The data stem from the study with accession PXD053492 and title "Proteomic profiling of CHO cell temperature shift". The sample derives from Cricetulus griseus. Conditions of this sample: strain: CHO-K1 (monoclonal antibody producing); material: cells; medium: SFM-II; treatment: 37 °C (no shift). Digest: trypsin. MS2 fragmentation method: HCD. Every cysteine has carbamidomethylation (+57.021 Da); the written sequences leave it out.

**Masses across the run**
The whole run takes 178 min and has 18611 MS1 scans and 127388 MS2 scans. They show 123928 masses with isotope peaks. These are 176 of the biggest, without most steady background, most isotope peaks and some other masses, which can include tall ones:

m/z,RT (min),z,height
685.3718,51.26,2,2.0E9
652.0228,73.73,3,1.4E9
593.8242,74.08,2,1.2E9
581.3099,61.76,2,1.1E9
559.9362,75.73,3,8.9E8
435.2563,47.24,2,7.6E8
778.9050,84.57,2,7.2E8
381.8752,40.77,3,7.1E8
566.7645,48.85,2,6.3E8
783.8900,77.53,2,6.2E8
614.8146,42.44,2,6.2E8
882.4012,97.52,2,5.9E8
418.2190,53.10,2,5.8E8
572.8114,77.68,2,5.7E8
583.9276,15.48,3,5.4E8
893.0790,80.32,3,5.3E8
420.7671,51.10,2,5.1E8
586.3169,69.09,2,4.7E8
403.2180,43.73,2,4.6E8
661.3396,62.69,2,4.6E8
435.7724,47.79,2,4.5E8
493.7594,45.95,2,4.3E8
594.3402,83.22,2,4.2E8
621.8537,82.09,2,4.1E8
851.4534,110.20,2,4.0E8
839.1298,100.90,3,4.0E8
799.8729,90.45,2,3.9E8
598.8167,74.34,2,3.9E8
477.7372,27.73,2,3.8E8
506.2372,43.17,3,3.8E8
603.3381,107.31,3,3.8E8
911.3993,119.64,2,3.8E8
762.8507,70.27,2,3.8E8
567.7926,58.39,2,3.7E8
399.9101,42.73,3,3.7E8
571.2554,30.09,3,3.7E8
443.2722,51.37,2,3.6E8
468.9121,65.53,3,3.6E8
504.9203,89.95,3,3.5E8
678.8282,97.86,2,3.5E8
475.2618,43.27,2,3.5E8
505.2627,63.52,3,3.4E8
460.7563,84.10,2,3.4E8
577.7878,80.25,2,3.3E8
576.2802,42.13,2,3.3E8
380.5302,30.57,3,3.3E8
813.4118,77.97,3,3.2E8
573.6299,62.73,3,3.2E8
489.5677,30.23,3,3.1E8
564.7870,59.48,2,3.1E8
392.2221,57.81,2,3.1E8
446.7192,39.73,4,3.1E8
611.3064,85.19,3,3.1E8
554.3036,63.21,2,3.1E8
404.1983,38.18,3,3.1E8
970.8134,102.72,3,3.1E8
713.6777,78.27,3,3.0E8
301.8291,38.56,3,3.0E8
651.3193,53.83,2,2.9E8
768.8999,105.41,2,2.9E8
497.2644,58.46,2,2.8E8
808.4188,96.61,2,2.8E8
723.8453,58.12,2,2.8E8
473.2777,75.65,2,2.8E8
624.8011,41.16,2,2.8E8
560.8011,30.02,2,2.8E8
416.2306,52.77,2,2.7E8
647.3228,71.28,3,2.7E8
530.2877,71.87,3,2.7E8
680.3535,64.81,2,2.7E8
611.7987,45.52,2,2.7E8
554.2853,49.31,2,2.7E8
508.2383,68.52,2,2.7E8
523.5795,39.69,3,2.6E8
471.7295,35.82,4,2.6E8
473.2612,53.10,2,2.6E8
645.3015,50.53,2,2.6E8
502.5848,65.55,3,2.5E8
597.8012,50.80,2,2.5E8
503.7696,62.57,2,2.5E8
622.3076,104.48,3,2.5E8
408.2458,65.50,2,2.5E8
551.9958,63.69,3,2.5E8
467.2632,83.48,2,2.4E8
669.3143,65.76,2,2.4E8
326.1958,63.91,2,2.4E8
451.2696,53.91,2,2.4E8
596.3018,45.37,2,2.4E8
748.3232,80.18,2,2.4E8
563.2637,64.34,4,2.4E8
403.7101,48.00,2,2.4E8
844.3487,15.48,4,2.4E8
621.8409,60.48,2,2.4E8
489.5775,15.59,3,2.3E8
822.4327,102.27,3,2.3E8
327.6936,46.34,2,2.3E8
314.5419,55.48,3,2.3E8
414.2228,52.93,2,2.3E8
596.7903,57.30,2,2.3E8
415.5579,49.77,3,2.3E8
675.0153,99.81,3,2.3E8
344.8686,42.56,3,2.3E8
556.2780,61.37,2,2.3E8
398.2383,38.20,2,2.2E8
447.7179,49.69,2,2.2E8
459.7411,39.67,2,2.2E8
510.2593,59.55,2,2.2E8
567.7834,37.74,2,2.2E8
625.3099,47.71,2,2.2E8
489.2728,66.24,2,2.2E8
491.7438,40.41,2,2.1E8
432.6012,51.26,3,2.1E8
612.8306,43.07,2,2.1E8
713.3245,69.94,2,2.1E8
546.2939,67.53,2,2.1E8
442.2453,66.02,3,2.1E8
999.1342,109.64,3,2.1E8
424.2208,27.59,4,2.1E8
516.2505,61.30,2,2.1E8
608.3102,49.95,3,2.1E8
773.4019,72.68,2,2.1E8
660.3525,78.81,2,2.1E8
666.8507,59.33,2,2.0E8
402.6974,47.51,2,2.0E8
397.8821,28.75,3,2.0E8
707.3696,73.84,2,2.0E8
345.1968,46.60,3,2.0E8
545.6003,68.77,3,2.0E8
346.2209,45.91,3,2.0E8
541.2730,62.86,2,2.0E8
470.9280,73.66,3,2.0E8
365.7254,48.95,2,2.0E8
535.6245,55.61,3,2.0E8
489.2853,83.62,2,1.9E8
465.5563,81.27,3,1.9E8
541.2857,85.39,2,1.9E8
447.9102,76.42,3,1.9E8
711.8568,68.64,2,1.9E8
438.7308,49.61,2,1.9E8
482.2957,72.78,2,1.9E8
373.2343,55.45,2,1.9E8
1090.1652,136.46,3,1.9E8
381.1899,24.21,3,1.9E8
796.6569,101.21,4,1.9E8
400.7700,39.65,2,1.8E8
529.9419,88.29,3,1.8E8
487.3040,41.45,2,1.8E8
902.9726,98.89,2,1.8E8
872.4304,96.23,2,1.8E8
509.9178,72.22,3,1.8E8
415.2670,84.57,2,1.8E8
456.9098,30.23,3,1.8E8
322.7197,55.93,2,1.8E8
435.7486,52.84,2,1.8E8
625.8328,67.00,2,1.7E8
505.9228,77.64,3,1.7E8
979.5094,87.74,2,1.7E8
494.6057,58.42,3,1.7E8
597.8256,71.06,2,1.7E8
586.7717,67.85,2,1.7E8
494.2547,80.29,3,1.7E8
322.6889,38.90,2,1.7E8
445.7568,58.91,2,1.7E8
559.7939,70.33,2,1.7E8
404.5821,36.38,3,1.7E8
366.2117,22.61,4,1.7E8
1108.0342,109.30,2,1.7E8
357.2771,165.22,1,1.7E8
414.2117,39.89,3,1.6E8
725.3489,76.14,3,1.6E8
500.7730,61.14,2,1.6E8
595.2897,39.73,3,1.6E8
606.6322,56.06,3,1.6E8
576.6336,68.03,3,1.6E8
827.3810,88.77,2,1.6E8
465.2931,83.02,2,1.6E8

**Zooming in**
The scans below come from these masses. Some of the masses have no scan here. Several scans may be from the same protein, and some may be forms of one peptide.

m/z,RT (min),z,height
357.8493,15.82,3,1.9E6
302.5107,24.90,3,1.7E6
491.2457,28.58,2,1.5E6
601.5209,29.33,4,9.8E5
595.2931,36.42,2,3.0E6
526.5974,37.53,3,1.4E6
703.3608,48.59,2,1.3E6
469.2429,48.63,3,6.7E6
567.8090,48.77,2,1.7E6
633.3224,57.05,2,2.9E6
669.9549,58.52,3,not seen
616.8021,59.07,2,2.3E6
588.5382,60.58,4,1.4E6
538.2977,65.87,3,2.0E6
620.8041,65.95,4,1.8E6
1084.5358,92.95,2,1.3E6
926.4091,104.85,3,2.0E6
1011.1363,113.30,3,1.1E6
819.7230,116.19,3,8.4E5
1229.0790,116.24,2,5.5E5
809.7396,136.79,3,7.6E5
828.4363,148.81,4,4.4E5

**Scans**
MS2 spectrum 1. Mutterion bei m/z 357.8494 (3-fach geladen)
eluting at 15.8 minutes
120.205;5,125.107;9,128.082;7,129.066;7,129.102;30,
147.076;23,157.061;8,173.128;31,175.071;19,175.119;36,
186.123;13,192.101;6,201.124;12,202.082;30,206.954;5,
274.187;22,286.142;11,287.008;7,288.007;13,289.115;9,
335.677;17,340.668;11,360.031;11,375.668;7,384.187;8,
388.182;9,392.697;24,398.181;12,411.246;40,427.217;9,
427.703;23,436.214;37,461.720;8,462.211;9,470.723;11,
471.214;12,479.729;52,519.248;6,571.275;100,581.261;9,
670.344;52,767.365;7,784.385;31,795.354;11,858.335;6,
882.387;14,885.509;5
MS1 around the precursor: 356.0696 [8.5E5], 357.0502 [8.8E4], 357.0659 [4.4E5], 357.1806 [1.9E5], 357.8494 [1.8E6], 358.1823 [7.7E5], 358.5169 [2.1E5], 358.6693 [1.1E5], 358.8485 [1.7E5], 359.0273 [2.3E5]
Top candidate: LSSNVCHVR, 0.99
Source protein: Cation-independent mannose-6-phosphate receptor (Igf2r, A0A8C2MX50)
Peak labels:
m/z 571.275: y4
m/z 479.729: y8^2+
m/z 670.344: y5
m/z 411.246: y3
m/z 436.214: y7^2+
m/z 175.119: y1
m/z 784.385: y6
m/z 173.128: a2
m/z 202.082: int SN
m/z 392.697: y6^2+
m/z 147.076: int SS-28
m/z 427.703: y7-17^2+
m/z 274.187: y2
m/z 175.071: int SS
m/z 335.677: y5^2+
m/z 201.124: b2
m/z 471.214: y8-17^2+
m/z 286.142: y4^2+
m/z 470.723: y8-18^2+
m/z 289.115: int SSN
m/z 388.182: int SSNV
m/z 157.061: int SS-18
m/z 384.187: b4-18
m/z 767.365: y6-17

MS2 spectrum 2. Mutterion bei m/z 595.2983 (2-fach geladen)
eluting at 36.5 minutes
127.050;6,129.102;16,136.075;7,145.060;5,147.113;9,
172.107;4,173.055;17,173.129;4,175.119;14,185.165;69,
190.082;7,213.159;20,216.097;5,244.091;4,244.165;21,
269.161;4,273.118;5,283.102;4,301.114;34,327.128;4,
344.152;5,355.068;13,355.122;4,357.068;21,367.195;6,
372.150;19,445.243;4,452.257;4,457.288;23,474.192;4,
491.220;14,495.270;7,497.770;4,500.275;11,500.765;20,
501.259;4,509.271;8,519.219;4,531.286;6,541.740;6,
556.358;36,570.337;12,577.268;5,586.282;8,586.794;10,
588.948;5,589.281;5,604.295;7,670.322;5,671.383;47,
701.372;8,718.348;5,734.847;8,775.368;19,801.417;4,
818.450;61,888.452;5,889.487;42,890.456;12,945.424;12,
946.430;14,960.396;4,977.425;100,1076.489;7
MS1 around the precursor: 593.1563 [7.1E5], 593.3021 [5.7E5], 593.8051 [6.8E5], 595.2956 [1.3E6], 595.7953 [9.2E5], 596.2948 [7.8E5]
Top candidate: GDQAFDVGRPK, 0.99
Source protein: Cation-independent mannose-6-phosphate receptor (Igf2r, A0A8C2MX50)
Peak labels:
m/z 818.450: y7
m/z 671.383: y6
m/z 889.487: y8
m/z 556.358: y5
m/z 301.114: b3
m/z 457.288: y4
m/z 244.165: y2
m/z 500.765: y9-17^2+
m/z 372.150: b4
m/z 173.055: b2
m/z 129.102: y1-18
m/z 491.220: a5
m/z 946.430: b9
m/z 500.275: y9-18^2+
m/z 586.794: precursor-17^2+
m/z 147.113: y1
m/z 509.271: y9^2+
m/z 273.118: a3
m/z 145.060: a2
m/z 216.097: int DQ-28
m/z 801.417: y7-17
m/z 445.243: y8^2+
m/z 283.102: b3-18
m/z 519.219: b5
m/z 244.091: int DQ
m/z 355.122: b4-17

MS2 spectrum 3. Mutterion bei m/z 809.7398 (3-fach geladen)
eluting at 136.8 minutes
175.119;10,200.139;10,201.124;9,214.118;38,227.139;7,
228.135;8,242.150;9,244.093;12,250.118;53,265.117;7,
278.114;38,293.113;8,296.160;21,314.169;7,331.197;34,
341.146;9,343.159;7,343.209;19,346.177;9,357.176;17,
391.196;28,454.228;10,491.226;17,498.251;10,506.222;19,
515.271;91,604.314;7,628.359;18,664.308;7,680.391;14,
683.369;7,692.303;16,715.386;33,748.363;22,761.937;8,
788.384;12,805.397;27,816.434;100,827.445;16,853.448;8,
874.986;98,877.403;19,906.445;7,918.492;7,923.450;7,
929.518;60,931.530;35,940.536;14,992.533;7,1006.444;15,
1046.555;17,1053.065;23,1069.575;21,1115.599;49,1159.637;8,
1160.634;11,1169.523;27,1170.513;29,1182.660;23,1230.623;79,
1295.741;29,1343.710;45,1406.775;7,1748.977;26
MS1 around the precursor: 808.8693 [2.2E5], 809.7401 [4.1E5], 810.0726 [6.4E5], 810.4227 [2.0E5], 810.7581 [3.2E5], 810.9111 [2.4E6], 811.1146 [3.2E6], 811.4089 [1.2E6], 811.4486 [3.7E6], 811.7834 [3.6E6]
Top candidate: LSYVDQVLQLVYEEGSLCPSK, 0.99
Source protein: Cation-independent mannose-6-phosphate receptor (Igf2r, A0A8C2MX50)
Peak labels:
m/z 331.197: y3
m/z 1169.523: y10
m/z 805.397: b7
m/z 748.363: y7
m/z 877.403: y8
m/z 491.226: y4
m/z 1046.555: b9
m/z 1006.444: y9
m/z 788.384: b7-17
m/z 1160.634: b10 iso1
m/z 346.177: y6^2+
m/z 201.124: b2
m/z 1159.637: b10
m/z 314.169: y3-17
m/z 918.492: b8
m/z 604.314: y5

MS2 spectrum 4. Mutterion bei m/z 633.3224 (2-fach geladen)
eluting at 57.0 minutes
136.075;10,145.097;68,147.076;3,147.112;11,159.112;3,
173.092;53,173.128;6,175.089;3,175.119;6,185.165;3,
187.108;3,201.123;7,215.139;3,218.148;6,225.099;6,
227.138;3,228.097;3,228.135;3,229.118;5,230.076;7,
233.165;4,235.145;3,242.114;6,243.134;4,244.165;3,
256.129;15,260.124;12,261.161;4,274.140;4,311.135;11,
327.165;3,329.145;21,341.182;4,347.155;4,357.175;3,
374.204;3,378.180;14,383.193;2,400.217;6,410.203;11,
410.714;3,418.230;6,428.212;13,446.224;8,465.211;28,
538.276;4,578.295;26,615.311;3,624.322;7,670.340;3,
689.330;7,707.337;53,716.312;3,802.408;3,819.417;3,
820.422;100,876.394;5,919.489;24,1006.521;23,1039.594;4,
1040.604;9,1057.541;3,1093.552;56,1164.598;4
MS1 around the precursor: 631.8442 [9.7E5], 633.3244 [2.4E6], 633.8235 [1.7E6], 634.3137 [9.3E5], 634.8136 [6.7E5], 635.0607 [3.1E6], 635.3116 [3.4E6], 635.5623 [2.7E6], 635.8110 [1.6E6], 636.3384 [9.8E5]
Top candidate: TASSVIELSCAK, 0.99
Source protein: Cation-independent mannose-6-phosphate receptor (Igf2r, A0A8C2MX50)
Peak labels:
m/z 820.422: y7
m/z 145.097: a2
m/z 1093.552: y10
m/z 173.092: b2
m/z 707.337: y6
m/z 465.211: y4
m/z 578.295: y5
m/z 919.489: y8
m/z 1006.521: y9
m/z 329.145: b4-18
m/z 256.129: int SSV-18
m/z 378.180: y3
m/z 428.212: b5-18
m/z 260.124: b3
m/z 147.112: y1
m/z 446.224: b5
m/z 201.123: y2-17
m/z 689.330: y6-18
m/z 624.322: precursor-18^2+
m/z 242.114: b3-18
m/z 218.148: y2
m/z 418.230: a5
m/z 347.155: b4
m/z 243.134: int IE
m/z 274.140: int SSV
m/z 538.276: y10-18^2+
m/z 1164.598: y11
m/z 187.108: int SV
m/z 215.139: int IE-28
m/z 670.340: b7-18
m/z 159.112: int SV-28
m/z 802.408: y7-18
m/z 410.714: y7^2+

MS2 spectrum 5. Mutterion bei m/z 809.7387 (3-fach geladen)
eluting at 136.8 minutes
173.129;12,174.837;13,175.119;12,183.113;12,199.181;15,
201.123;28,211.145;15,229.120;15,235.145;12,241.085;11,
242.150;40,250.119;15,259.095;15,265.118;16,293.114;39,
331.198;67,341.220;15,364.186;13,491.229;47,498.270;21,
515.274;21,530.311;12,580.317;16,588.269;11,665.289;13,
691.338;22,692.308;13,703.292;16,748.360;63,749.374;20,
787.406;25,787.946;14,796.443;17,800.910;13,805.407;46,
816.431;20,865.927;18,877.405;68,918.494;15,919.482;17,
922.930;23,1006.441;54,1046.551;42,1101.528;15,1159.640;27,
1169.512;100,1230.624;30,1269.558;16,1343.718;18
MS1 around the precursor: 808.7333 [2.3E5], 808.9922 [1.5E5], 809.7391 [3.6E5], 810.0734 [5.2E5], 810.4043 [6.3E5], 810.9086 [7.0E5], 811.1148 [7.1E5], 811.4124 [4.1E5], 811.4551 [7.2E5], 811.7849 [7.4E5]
The same precursor as scan 3 and at about the same time. Recurring here: scan 3's b9, b10, y3, y4, y7, y8, y9 and y10.
Top candidate: LSYVDQVLQLVYEEGSLCPSK, 0.99
Source protein: Cation-independent mannose-6-phosphate receptor (Igf2r, A0A8C2MX50)
Peak labels:
m/z 1169.512: y10
m/z 877.405: y8
m/z 331.198: y3
m/z 748.360: y7
m/z 1006.441: y9
m/z 491.229: y4
m/z 805.407: b7
m/z 1046.551: b9
m/z 242.150: int LQ
m/z 293.114: int YE
m/z 201.123: b2
m/z 1159.640: b10
m/z 787.406: b7-18
m/z 691.338: y6
m/z 265.118: int YE-28
m/z 341.220: int QVL
m/z 918.494: b8
m/z 364.186: b3
m/z 183.113: b2-18
m/z 173.129: a2

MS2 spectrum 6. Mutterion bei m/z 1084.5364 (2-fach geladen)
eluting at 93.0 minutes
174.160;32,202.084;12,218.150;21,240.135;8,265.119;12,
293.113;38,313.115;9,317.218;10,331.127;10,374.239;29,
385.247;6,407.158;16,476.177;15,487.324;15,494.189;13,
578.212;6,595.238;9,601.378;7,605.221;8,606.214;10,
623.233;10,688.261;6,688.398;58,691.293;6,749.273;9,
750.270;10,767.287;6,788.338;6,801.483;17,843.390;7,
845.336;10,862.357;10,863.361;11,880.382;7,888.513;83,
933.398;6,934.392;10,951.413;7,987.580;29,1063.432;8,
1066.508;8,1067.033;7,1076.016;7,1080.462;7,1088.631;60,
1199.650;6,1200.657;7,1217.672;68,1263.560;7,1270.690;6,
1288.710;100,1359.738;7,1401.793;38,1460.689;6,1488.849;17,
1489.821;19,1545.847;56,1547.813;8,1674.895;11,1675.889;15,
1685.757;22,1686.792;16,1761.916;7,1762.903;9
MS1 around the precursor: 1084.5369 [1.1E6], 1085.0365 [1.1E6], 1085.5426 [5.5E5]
Top candidate: YENSEGSLAETVSISNLGVAK, 0.99
Source protein: Cation-independent mannose-6-phosphate receptor (Igf2r, A0A8C2MX50)
Peak labels:
m/z 1288.710: y13
m/z 888.513: y9
m/z 1217.672: y12
m/z 1088.631: y11
m/z 688.398: y7
m/z 1545.847: y16
m/z 293.113: b2
m/z 1401.793: y14
m/z 374.239: y4
m/z 987.580: y10
m/z 218.150: y2
m/z 801.483: y8
m/z 407.158: b3
m/z 487.324: y5
m/z 1675.889: y17 iso1
m/z 476.177: b4-18
m/z 494.189: b4
m/z 265.119: a2
m/z 202.084: int NS
m/z 863.361: b8-18 iso1
m/z 1674.895: y17
m/z 934.392: b9-17
m/z 331.127: int ENS
m/z 623.233: b5
m/z 862.357: b8-18
m/z 317.218: y3
m/z 749.273: b7-18
m/z 313.115: int ENS-18
m/z 595.238: a5
m/z 605.221: b5-18
m/z 1063.432: b10-17
m/z 951.413: b9
m/z 1761.916: y18
m/z 1200.657: y12-17
m/z 1076.016: precursor-17^2+
m/z 1080.462: b10
m/z 1270.690: y13-18
m/z 933.398: b9-18
m/z 1199.650: y12-18
m/z 767.287: b7

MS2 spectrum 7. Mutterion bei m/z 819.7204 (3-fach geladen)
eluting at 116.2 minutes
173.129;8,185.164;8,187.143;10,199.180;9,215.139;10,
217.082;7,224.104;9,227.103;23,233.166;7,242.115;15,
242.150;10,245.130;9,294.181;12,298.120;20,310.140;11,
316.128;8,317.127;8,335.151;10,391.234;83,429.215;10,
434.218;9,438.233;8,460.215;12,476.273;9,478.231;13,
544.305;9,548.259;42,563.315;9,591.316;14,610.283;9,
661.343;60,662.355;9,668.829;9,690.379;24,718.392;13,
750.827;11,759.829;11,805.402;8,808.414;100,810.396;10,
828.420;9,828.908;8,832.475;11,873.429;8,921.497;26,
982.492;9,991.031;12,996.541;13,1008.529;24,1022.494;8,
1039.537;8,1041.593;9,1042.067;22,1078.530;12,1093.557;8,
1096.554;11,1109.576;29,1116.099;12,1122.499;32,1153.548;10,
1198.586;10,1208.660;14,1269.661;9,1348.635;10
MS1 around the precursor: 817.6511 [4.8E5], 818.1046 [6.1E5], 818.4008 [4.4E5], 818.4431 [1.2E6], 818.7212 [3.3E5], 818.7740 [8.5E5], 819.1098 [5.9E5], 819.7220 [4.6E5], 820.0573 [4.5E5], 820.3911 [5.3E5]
Top candidate: LSGGYLVDDSDPETSLFINVCR, 0.99
Source protein: Cation-independent mannose-6-phosphate receptor (Igf2r, A0A8C2MX50)
Peak labels:
m/z 808.414: y6
m/z 661.343: y5
m/z 548.259: y4
m/z 1122.499: b11
m/z 1109.576: y9
m/z 921.497: y7
m/z 1008.529: y8
m/z 690.379: b7
m/z 227.103: int PE
m/z 591.316: b6
m/z 478.231: b5
m/z 460.215: b5-18
m/z 335.151: y2
m/z 434.218: y3
m/z 563.315: a6
m/z 805.402: b8
m/z 173.129: a2

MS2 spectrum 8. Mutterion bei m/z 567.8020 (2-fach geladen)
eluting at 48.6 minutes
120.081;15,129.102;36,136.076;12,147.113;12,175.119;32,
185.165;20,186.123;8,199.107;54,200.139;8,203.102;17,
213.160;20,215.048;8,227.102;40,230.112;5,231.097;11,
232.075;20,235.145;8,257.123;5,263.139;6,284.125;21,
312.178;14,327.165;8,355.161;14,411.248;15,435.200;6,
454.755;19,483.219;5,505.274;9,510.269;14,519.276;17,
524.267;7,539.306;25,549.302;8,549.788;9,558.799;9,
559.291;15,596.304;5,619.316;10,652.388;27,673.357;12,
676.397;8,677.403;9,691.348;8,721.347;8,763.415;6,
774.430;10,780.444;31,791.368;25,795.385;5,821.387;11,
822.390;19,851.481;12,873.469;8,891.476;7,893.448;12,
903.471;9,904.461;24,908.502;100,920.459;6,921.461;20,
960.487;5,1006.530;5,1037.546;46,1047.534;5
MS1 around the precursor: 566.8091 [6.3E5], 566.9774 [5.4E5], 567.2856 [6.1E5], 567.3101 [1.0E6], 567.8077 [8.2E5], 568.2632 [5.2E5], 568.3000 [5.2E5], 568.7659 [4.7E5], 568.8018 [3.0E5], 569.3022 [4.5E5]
Top candidate: PEGAQLQVHR, 0.99
Source protein: Y box protein 3 (A0A8C2M9T2)
Peak labels:
m/z 908.502: y8
m/z 199.107: a2
m/z 1037.546: y9
m/z 227.102: b2
m/z 175.119: y1
m/z 780.444: y6
m/z 652.388: y5
m/z 539.306: y4
m/z 284.125: b3
m/z 454.755: y8^2+
m/z 519.276: y9^2+
m/z 411.248: y3
m/z 559.291: precursor-17^2+
m/z 355.161: b4
m/z 510.269: y9-18^2+
m/z 312.178: y2
m/z 851.481: y7
m/z 558.799: precursor-18^2+
m/z 327.165: a4
m/z 891.476: y8-17
m/z 763.415: y6-17
m/z 960.487: b9
m/z 483.219: b5
m/z 257.123: int GAQ
m/z 596.304: b6

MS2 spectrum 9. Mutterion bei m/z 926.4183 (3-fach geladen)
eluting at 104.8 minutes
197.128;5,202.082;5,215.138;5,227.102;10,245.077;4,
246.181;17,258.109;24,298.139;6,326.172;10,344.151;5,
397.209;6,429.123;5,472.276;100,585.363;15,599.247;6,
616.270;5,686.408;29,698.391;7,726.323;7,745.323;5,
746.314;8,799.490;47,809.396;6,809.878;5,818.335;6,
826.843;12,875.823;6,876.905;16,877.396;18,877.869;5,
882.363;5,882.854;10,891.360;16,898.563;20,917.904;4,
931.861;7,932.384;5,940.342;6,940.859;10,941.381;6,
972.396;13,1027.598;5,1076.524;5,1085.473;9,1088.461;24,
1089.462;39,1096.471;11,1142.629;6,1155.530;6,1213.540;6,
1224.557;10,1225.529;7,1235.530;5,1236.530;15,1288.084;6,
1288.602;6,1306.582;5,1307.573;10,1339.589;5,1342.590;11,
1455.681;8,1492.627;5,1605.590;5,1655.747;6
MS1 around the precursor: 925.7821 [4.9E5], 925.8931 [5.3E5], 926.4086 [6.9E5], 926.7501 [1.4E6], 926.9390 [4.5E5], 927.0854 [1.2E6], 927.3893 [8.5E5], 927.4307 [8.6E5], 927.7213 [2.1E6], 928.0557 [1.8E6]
Top candidate: ADALTSLHGDDQDS(+79.97)EDEVLTIPEVK, 0.90
Source protein: Cation-independent mannose-6-phosphate receptor (Igf2r, A0A8C2MX50)
Peak labels:
m/z 472.276: y4
m/z 799.490: y7
m/z 686.408: y6
m/z 258.109: b3
m/z 898.563: y8
m/z 246.181: y2
m/z 891.360: b17-98^2+
m/z 585.363: y5
m/z 826.843: b16-98^2+
m/z 1096.471: b11
m/z 1224.557: b12
m/z 1307.573: b24-17^2+
m/z 227.102: int PE
m/z 326.172: int PEV
m/z 1142.629: y10
m/z 940.342: b17^2+
m/z 875.823: b16^2+
m/z 1339.589: b13
m/z 197.128: int LT-18
m/z 215.138: int LT
m/z 1027.598: y9
m/z 245.077: int ED

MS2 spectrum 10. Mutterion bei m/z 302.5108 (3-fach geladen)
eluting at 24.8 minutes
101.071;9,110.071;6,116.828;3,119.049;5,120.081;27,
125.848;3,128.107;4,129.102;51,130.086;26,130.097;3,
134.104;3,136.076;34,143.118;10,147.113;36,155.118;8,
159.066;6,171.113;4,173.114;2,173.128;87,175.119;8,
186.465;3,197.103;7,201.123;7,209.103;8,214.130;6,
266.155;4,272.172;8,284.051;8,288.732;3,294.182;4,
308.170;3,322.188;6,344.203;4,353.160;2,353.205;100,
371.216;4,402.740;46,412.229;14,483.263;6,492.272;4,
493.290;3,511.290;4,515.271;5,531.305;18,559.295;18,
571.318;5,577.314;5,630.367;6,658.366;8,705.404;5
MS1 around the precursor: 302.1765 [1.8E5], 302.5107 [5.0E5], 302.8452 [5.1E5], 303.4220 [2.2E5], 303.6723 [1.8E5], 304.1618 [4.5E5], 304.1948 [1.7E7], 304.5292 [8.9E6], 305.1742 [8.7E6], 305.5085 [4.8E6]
Top candidate: TVGRPTFK, 0.99
Source protein: Cation-independent mannose-6-phosphate receptor (Igf2r, A0A8C2MX50)
Peak labels:
m/z 353.205: y6^2+
m/z 173.128: a2
m/z 129.102: y1-18
m/z 402.740: y7^2+
m/z 147.113: y1
m/z 120.081: imm(F)
m/z 130.086: y1-17
m/z 412.229: int GRPT
m/z 201.123: b2
m/z 214.130: int GR
m/z 630.367: y5-18
m/z 705.404: y6
m/z 344.203: y6-18^2+
m/z 294.182: y2
m/z 511.290: b5
m/z 493.290: b5-18

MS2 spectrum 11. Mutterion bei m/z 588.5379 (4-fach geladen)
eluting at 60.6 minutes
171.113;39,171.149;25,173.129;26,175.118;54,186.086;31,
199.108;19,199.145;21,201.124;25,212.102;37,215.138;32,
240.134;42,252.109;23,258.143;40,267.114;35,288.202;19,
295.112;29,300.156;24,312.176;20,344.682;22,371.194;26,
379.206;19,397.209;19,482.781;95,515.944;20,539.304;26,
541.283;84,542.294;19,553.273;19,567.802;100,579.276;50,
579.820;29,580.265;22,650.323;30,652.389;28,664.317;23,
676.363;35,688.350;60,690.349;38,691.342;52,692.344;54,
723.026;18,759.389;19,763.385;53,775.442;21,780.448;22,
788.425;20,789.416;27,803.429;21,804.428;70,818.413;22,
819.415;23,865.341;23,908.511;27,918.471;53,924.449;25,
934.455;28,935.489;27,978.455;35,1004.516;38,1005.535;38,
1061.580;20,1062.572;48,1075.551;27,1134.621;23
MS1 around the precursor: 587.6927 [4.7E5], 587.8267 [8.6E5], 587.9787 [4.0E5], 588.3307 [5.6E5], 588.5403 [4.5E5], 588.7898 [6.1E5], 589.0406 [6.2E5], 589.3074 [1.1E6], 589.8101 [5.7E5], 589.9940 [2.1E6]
Against scan 8, this peptide measures about 1216.53 Da heavier. Shared peaks include scan 8's y1, y2, y4, y5, y6 and y8.
Top candidate: NAGEIGEM(+15.99)KDGVPEGAQLQVHR, 0.90
Source protein: a variant or close relative of Y box protein 3 (A0A8C2M9T2)
Peak labels:
m/z 567.802: y10^2+
m/z 175.118: y1
m/z 186.086: b2
m/z 652.389: y5
m/z 908.511: y8
m/z 539.304: y4
m/z 1134.621: y10
m/z 780.448: y6
m/z 312.176: y2

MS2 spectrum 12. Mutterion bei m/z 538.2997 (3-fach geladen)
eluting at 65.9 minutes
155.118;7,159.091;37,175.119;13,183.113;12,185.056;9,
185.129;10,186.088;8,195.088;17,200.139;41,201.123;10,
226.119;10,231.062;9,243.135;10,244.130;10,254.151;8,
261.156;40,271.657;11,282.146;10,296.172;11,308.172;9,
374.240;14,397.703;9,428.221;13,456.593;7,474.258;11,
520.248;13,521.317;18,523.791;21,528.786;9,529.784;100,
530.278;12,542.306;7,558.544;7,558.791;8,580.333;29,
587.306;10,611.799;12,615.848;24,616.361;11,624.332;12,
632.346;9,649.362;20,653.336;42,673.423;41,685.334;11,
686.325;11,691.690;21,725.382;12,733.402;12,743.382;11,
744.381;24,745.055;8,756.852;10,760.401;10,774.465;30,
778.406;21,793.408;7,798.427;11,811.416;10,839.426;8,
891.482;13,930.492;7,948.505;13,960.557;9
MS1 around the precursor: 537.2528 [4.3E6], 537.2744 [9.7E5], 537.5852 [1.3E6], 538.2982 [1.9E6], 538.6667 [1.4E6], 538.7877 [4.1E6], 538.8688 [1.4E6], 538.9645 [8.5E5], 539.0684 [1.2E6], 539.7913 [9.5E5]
Top candidate: VRDGPQWTGGVTVLK, 0.90
Source protein: Cation-independent mannose-6-phosphate receptor (Igf2r, A0A8C2MX50)
Peak labels:
m/z 653.336: b6
m/z 673.423: y7
m/z 159.091: imm(W)
m/z 774.465: y8
m/z 428.221: b4
m/z 725.382: b14-17^2+
m/z 811.416: a7
m/z 960.557: y9
m/z 839.426: b7

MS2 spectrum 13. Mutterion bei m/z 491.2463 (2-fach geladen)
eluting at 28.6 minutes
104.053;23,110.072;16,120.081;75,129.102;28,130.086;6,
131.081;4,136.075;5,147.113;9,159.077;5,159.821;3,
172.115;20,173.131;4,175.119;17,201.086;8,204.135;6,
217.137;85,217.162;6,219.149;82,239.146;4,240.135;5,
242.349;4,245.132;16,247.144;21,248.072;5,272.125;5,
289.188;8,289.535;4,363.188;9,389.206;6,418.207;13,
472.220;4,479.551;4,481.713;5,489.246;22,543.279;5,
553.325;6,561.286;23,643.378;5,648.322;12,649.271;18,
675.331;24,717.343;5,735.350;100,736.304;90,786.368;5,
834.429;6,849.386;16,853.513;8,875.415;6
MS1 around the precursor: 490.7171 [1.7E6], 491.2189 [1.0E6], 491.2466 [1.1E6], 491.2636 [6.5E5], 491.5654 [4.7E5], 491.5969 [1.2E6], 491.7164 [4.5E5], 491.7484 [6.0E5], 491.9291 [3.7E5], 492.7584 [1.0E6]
Top candidate: FVSSPTSEK, 0.99
Source protein: Cation-independent mannose-6-phosphate receptor (Igf2r, A0A8C2MX50)
Peak labels:
m/z 735.350: y7
m/z 219.149: a2
m/z 120.081: imm(F)
m/z 129.102: y1-18
m/z 561.286: y5
m/z 247.144: b2
m/z 648.322: y6
m/z 147.113: y1
m/z 363.188: y3
m/z 130.086: y1-17
m/z 834.429: y8
m/z 717.343: y7-18
m/z 272.125: int SSP
m/z 543.279: y5-18

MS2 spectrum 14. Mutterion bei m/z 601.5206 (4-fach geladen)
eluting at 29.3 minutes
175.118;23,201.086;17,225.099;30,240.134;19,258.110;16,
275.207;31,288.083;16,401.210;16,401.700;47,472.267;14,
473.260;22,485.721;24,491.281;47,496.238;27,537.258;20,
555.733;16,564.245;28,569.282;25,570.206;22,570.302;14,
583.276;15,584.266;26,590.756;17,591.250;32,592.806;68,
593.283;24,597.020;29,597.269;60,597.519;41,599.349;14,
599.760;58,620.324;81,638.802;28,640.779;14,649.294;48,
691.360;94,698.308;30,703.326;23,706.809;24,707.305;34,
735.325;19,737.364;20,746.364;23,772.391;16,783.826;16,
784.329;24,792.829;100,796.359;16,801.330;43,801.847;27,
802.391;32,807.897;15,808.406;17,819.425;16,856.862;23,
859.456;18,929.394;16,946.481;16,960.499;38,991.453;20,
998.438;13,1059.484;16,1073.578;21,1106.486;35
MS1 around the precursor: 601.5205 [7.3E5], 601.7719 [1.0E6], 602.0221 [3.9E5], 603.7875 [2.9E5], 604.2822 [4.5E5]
Top candidate: HSESEKNWEAVDGDQAESEKK, 0.99
Source protein: Cation-independent mannose-6-phosphate receptor (Igf2r, A0A8C2MX50)
Peak labels:
m/z 792.829: b14^2+
m/z 691.360: y6
m/z 620.324: y5
m/z 597.269: precursor-17^4+
m/z 599.760: b10^2+
m/z 649.294: b11^2+
m/z 401.700: y7-17^2+
m/z 491.281: y4
m/z 597.519: precursor-17^4+ iso1
m/z 1106.486: y10
m/z 707.305: b12^2+ iso1
m/z 591.250: b10-17^2+
m/z 802.391: y7-17
m/z 275.207: y2
m/z 698.308: b6
m/z 225.099: b2
m/z 597.020: precursor-18^4+
m/z 564.245: b9^2+
m/z 638.802: y12^2+
m/z 496.238: y9^2+
m/z 784.329: b14-17^2+
m/z 706.809: b12^2+
m/z 856.862: b15^2+
m/z 703.326: y13^2+
m/z 570.206: b5
m/z 991.453: y9
m/z 735.325: b13^2+
m/z 590.756: b10-18^2+
m/z 201.086: int EA
m/z 401.210: y7-18^2+
m/z 555.733: b9-17^2+
m/z 783.826: b14-18^2+
m/z 796.359: y14^2+
m/z 288.083: int DGD
m/z 819.425: y7
m/z 640.779: b11-17^2+
m/z 998.438: b8
Likely interfering peptide: KITIGQSPTEK, charge 2, m/z 601.34; its peaks: y7 746.364, y8 859.456, y9 960.499, y10 1073.578

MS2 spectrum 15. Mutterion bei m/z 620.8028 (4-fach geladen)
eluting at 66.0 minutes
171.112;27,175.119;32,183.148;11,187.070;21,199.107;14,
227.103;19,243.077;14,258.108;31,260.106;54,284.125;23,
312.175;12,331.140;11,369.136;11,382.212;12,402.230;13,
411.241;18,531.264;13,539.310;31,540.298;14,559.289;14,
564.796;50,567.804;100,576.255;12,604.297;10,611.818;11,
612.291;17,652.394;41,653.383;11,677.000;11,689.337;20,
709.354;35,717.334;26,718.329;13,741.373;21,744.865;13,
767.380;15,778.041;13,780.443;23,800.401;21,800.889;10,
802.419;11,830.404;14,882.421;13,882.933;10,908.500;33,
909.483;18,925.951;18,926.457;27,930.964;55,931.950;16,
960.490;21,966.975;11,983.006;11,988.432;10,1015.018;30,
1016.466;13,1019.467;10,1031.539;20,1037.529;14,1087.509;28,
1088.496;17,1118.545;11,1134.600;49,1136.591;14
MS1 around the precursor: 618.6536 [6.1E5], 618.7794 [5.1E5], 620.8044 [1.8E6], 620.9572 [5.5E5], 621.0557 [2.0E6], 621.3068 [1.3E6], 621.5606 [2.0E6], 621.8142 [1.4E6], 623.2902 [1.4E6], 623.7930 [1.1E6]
Compared with scan 8, this peptide measures about 1345.59 Da heavier. Shared peaks include scan 8's y1, y2, y3, y4, y5, y6, y8 and y9.
Top candidate: MQAGEIGEMKDGVPEGAQLQVHR, 0.99
Source protein: Y box protein 3 (A0A8C2M9T2)
Peak labels:
m/z 567.804: y10^2+
m/z 260.106: b2
m/z 1134.600: y10
m/z 652.394: y5
m/z 908.500: y8
m/z 175.119: y1
m/z 539.310: y4
m/z 258.108: int AGE
m/z 926.457: y17^2+ iso1
m/z 780.443: y6
m/z 284.125: int PEG
m/z 925.951: y17^2+
m/z 411.241: y3
m/z 612.291: b6-18
m/z 559.289: y10-17^2+
m/z 1037.529: y9
m/z 243.077: b2-17
m/z 382.212: y6-17^2+
m/z 312.175: y2
m/z 331.140: b3

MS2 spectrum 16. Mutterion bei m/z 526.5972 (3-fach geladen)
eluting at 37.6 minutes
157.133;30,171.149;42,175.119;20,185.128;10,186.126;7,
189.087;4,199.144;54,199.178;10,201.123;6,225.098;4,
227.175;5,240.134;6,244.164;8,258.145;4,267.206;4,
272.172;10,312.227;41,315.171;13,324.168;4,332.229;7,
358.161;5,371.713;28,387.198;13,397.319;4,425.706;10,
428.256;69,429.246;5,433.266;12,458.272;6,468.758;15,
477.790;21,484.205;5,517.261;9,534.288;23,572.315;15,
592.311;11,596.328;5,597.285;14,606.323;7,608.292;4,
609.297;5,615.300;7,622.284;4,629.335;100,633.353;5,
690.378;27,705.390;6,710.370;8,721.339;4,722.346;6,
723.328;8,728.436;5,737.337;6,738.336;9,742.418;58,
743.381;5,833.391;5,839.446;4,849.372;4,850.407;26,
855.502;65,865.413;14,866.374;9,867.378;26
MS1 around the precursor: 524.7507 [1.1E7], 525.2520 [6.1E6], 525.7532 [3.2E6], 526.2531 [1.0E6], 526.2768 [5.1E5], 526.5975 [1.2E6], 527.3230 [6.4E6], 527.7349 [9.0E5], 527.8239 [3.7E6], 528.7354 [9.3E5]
Top candidate: EKEDLLCGVSDGKK, 0.99
Source protein: Cation-independent mannose-6-phosphate receptor (Igf2r, A0A8C2MX50)
Peak labels:
m/z 690.378: y7
m/z 850.407: y8
m/z 534.288: y5
m/z 597.285: b5-18
m/z 425.706: y8^2+
m/z 517.261: y5-17
m/z 710.370: b6-18
m/z 332.229: y3
m/z 615.300: b5
m/z 240.134: b2-18
m/z 833.391: y8-17
m/z 484.205: b4-18
m/z 633.353: y6
m/z 429.246: y4-18
m/z 258.145: b2
Likely interfering peptide: VVLIGGKPDR, charge 2, m/z 527.32; its peaks: y1 175.119, b2 199.144, b3 312.227, y3 387.198, y5 572.315, y6 629.335, y7 742.418, y8 855.502

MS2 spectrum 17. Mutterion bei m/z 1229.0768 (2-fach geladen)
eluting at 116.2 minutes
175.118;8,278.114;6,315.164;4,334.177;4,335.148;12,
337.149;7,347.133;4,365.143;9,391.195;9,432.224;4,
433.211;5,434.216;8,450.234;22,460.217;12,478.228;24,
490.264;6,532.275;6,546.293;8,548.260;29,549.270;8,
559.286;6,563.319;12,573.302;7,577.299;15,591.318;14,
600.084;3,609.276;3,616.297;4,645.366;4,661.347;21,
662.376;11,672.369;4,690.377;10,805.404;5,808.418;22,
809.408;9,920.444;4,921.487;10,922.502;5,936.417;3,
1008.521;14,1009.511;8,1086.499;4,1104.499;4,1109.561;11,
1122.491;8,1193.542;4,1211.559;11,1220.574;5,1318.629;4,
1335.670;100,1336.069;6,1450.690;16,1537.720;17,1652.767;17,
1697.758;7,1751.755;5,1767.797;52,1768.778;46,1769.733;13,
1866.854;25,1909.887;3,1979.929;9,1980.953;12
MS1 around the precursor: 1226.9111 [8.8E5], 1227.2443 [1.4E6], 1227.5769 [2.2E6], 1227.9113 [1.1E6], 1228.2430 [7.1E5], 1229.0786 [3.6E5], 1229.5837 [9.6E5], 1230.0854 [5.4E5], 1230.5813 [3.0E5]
Same neutral mass as scan 7, in a different charge state and at about the same time. Shared peaks include scan 7's y2, y3, y4, y5, y6, y7, y8 and y9.
Top candidate: LSGGYLVDDSDPETSLFINVCR, 0.99
Source protein: Cation-independent mannose-6-phosphate receptor (Igf2r, A0A8C2MX50)
Peak labels:
m/z 1335.670: y11
m/z 1767.797: y15
m/z 548.260: y4
m/z 1866.854: y16
m/z 478.228: b5
m/z 808.418: y6
m/z 450.234: a5
m/z 661.347: y5
m/z 1537.720: y13
m/z 1652.767: y14
m/z 1450.690: y12
m/z 591.318: b6
m/z 1008.521: y8
m/z 563.319: a6
m/z 460.217: b5-18
m/z 335.148: y2
m/z 1109.561: y9
m/z 921.487: y7
m/z 690.377: b7
m/z 1979.929: y17
m/z 365.143: int SGGY
m/z 391.195: int GGYL
m/z 1122.491: b11
m/z 175.118: y1
m/z 434.216: y3
m/z 573.302: b6-18
m/z 278.114: int GGY
m/z 1220.574: precursor-17^2+
m/z 805.404: b8
m/z 334.177: int GYL
m/z 1104.499: b11-18
m/z 672.369: b7-18
m/z 920.444: b9
m/z 315.164: b4
m/z 1318.629: y11-17
m/z 1909.887: b18

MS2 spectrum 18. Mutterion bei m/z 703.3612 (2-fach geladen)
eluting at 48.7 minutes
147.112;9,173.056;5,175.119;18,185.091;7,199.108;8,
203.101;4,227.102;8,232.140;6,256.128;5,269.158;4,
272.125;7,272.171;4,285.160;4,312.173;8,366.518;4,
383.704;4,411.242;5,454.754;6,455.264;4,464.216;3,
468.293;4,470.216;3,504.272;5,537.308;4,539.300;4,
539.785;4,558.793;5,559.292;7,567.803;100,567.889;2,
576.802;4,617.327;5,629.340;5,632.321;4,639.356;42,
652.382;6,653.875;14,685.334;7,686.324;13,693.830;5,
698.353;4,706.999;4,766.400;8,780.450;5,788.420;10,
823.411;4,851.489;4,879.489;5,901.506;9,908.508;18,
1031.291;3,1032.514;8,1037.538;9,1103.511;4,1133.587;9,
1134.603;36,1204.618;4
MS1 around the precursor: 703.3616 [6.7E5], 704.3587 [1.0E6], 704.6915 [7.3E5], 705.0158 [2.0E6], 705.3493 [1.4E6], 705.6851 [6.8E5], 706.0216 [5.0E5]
Compared with scan 8, the neutral mass is about 271.12 Da heavier. The peaks in common include scan 8's y3, y4, y5, y6, y7, y8, y8^2+ and y9.
Top candidate: DGVPEGAQLQVHR, 0.99
Source protein: Y box protein 3 (A0A8C2M9T2)
Peak labels:
m/z 567.803: y10^2+
m/z 1134.603: y10
m/z 175.119: y1
m/z 908.508: y8
m/z 1037.538: y9
m/z 199.108: int PE-28
m/z 312.173: y2
m/z 227.102: int PE
m/z 559.292: y10-17^2+
m/z 272.125: b3
m/z 454.754: y8^2+
m/z 652.382: y5
m/z 780.450: y6
m/z 173.056: b2
m/z 411.242: y3
m/z 617.327: y11^2+
m/z 558.793: y10-18^2+
m/z 851.489: y7
m/z 539.300: y4

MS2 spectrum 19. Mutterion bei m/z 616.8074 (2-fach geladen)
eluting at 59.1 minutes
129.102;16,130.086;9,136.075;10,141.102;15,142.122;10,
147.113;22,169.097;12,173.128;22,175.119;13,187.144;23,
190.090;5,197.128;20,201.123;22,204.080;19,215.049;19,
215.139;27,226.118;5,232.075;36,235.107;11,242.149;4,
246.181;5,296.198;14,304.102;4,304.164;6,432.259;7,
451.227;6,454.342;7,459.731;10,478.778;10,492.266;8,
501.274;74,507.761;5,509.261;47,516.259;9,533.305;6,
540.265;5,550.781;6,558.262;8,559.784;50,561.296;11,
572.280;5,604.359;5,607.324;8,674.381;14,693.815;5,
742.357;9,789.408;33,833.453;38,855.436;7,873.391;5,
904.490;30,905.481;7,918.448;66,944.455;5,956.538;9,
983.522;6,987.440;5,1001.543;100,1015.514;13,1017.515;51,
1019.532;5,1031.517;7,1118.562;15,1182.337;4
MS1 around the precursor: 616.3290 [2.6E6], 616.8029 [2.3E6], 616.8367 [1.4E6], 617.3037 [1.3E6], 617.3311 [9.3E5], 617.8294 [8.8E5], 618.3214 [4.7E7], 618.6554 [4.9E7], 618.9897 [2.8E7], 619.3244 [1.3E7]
Top candidate: ACPAGTAACLLK, 0.99
Source protein: Cation-independent mannose-6-phosphate receptor (Igf2r, A0A8C2MX50)
Peak labels:
m/z 1001.543: y10
m/z 501.274: y10^2+
m/z 833.453: y8
m/z 232.075: b2
m/z 904.490: y9
m/z 147.113: y1
m/z 204.080: a2
m/z 129.102: y1-18
m/z 130.086: y1-17
m/z 492.266: y10-18^2+
m/z 533.305: y4
m/z 572.280: y11-18^2+
m/z 226.118: int PAG

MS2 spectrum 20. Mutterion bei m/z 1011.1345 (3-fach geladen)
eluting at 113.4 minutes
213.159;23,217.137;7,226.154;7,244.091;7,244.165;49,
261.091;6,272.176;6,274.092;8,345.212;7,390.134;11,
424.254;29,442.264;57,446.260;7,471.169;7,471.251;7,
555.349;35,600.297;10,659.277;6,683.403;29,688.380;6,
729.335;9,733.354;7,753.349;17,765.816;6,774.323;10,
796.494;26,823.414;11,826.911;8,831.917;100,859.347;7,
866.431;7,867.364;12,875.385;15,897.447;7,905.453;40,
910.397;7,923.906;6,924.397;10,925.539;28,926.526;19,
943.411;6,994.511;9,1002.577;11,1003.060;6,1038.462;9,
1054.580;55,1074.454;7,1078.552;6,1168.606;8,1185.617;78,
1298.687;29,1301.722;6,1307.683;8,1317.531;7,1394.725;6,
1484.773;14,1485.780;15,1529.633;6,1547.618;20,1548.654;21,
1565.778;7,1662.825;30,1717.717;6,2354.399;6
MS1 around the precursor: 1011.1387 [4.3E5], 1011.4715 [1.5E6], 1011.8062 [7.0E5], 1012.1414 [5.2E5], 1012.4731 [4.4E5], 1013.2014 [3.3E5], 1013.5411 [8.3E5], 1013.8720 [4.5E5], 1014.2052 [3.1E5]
Top candidate: VNKEEETDENETEWLMEEIQLPTPK, 0.99
Source protein: Cation-independent mannose-6-phosphate receptor (Igf2r, A0A8C2MX50)
Peak labels:
m/z 1185.617: y10
m/z 442.264: y4
m/z 1054.580: y9
m/z 244.165: y2
m/z 555.349: y5
m/z 1298.687: y11
m/z 683.403: y6
m/z 424.254: y4-18
m/z 925.539: y8
m/z 796.494: y7
m/z 1547.618: b13
m/z 1485.780: y12 iso1
m/z 1484.773: y12
m/z 867.364: b14^2+
m/z 390.134: int MEE
m/z 774.323: b13^2+
m/z 600.297: b5
m/z 729.335: b6
m/z 1168.606: y10-17
m/z 345.212: y3
m/z 1317.531: b11
m/z 226.154: y2-18
m/z 471.251: b4
m/z 1074.454: b9
m/z 244.091: int EN
m/z 1529.633: b13-18
m/z 659.277: b11^2+
m/z 261.091: int ME
m/z 923.906: b15^2+
m/z 765.816: b13-17^2+
Likely interfering peptide: VLFPGNSTQYNILEGLEK, charge 2, m/z 1011.53; its peaks: b2 213.159, y4 446.260, y11 1307.683, y14 1565.778, y15 1662.825

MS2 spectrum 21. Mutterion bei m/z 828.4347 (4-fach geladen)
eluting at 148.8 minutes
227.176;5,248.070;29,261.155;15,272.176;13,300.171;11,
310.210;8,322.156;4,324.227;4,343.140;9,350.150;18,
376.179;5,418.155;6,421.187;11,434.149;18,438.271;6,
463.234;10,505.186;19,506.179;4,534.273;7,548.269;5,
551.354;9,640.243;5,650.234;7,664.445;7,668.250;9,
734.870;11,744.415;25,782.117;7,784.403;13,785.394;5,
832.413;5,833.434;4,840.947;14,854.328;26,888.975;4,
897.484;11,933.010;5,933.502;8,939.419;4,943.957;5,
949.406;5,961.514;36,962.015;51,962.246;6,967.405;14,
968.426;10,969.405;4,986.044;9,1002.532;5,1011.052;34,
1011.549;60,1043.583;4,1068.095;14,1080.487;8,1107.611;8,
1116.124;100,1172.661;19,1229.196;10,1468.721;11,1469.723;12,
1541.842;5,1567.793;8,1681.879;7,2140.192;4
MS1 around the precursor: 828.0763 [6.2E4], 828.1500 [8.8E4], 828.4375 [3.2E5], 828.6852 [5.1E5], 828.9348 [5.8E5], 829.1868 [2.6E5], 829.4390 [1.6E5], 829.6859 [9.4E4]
Top candidate: SCWAYWILPIVGAILVGFLYRHFTADNK, 0.99
Source protein: Cytochrome b5 type B (LOC113836502, A0A8C2LQD7)
Peak labels:
m/z 1116.124: y20^2+
m/z 1011.549: y18^2+ iso1
m/z 962.015: y17^2+ iso1
m/z 961.514: y17^2+
m/z 1011.052: y18^2+
m/z 248.070: b2
m/z 854.328: b6
m/z 744.415: y20^3+
m/z 505.186: b4
m/z 1172.661: y21^2+
m/z 350.150: int YW
m/z 434.149: b3
m/z 261.155: y2
m/z 967.405: b7
m/z 840.947: y14^2+
m/z 784.403: y13^2+
m/z 272.176: int WI-28
m/z 1469.723: y12 iso1
m/z 421.187: int WAY
m/z 1468.721: y12
m/z 734.870: y12^2+
m/z 300.171: int WI
m/z 897.484: y15^2+
m/z 463.234: int YWI
m/z 1229.196: y22^2+
m/z 551.354: int PIVGAI
m/z 668.250: b5
m/z 1080.487: b8
m/z 1107.611: y20-17^2+
m/z 310.210: int PIV
m/z 1567.793: y13
m/z 534.273: int AYWI
m/z 650.234: b5-18
m/z 782.117: y21^3+
m/z 418.155: int CWA
m/z 438.271: int PIVGA
m/z 1002.532: y18-17^2+
m/z 227.176: int IL
m/z 949.406: b7-18
m/z 933.010: y16^2+
m/z 548.269: y5
m/z 376.179: y3
m/z 939.419: a7
m/z 322.156: int YW-28
m/z 888.975: y15-17^2+
m/z 324.227: int ILP

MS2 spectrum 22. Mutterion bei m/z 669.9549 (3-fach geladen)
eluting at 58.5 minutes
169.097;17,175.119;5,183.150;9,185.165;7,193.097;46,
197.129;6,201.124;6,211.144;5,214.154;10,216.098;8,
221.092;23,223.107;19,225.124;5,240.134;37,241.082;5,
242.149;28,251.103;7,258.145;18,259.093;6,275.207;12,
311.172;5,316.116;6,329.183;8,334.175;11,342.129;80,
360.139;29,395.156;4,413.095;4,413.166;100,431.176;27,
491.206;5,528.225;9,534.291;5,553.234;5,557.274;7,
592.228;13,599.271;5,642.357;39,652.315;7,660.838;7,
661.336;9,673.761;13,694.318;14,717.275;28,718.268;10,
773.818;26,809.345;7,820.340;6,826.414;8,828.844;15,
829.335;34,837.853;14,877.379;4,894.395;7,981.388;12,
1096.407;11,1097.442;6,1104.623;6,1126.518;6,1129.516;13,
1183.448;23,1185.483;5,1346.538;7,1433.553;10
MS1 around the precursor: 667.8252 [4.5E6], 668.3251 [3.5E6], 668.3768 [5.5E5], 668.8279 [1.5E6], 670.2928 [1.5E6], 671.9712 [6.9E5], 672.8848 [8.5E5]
Top candidate: GYIQLSYSDGDDCGSDKK, 0.99
Source protein: Cation-independent mannose-6-phosphate receptor (Igf2r, A0A8C2MX50)
Peak labels:
m/z 193.097: a2
m/z 829.335: y15-17^2+
m/z 717.275: y13^2+
m/z 773.818: y14^2+
m/z 1183.448: y11
m/z 221.092: b2
m/z 828.844: y15-18^2+
m/z 694.318: y6
m/z 837.853: y15^2+
m/z 592.228: y11^2+
m/z 673.761: y12^2+
m/z 981.388: y9
m/z 275.207: y2
m/z 334.175: b3
m/z 1096.407: y10
m/z 1433.553: y13
m/z 329.183: int QLS
m/z 894.395: y16^2+
m/z 809.345: y7
m/z 1346.538: y12
m/z 491.206: y9^2+
m/z 311.172: int QLS-18
m/z 534.291: y5

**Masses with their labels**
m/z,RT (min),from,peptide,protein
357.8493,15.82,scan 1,LSSNVCHVR,Igf2r
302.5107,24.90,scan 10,TVGRPTFK,Igf2r
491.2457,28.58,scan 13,FVSSPTSEK,Igf2r
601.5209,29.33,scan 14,HSESEKNWEAVDGDQAESEKK,Igf2r
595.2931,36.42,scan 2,GDQAFDVGRPK,Igf2r
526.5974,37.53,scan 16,EKEDLLCGVSDGKK,Igf2r
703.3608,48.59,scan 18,DGVPEGAQLQVHR,Y box protein 3 (A0A8C2M9T2)
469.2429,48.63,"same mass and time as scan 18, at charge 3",DGVPEGAQLQVHR,Y box protein 3 (A0A8C2M9T2)
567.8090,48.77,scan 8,PEGAQLQVHR,Y box protein 3 (A0A8C2M9T2)
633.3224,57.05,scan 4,TASSVIELSCAK,Igf2r
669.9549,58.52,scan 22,GYIQLSYSDGDDCGSDKK,Igf2r
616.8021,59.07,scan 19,ACPAGTAACLLK,Igf2r
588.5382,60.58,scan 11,NAGEIGEM(+15.99)KDGVPEGAQLQVHR,a variant or close relative of Y box protein 3 (A0A8C2M9T2)
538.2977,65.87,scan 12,VRDGPQWTGGVTVLK,Igf2r
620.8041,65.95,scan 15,MQAGEIGEMKDGVPEGAQLQVHR,Y box protein 3 (A0A8C2M9T2)
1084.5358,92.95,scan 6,YENSEGSLAETVSISNLGVAK,Igf2r
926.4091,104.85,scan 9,ADALTSLHGDDQDS(+79.97)EDEVLTIPEVK,Igf2r
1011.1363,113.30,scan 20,VNKEEETDENETEWLMEEIQLPTPK,Igf2r
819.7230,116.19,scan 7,LSGGYLVDDSDPETSLFINVCR,Igf2r
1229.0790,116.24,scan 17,LSGGYLVDDSDPETSLFINVCR,Igf2r
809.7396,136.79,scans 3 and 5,LSYVDQVLQLVYEEGSLCPSK,Igf2r
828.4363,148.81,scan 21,SCWAYWILPIVGAILVGFLYRHFTADNK,Cytochrome b5 type B (A0A8C2LQD7)

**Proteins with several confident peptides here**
- Scans 1, 2, 3, 4, 5, 6, 7, 9, 10, 12, 13, 14, 16, 17, 19, 20 and 22: 15 peptides of Cation-independent mannose-6-phosphate receptor (Igf2r, A0A8C2MX50). These scans cover residues 192-213, 227-249, 469-482, 492-512, 551-577, 834-854, 1265-1273, 1441-1455, 1582-1602, 2088-2107, 2354-2378 and 2396-2420 of its 2491 residues.
- Scans 8, 11, 15 and 18: 4 peptides of Y box protein 3 (A0A8C2M9T2) or of its close relatives.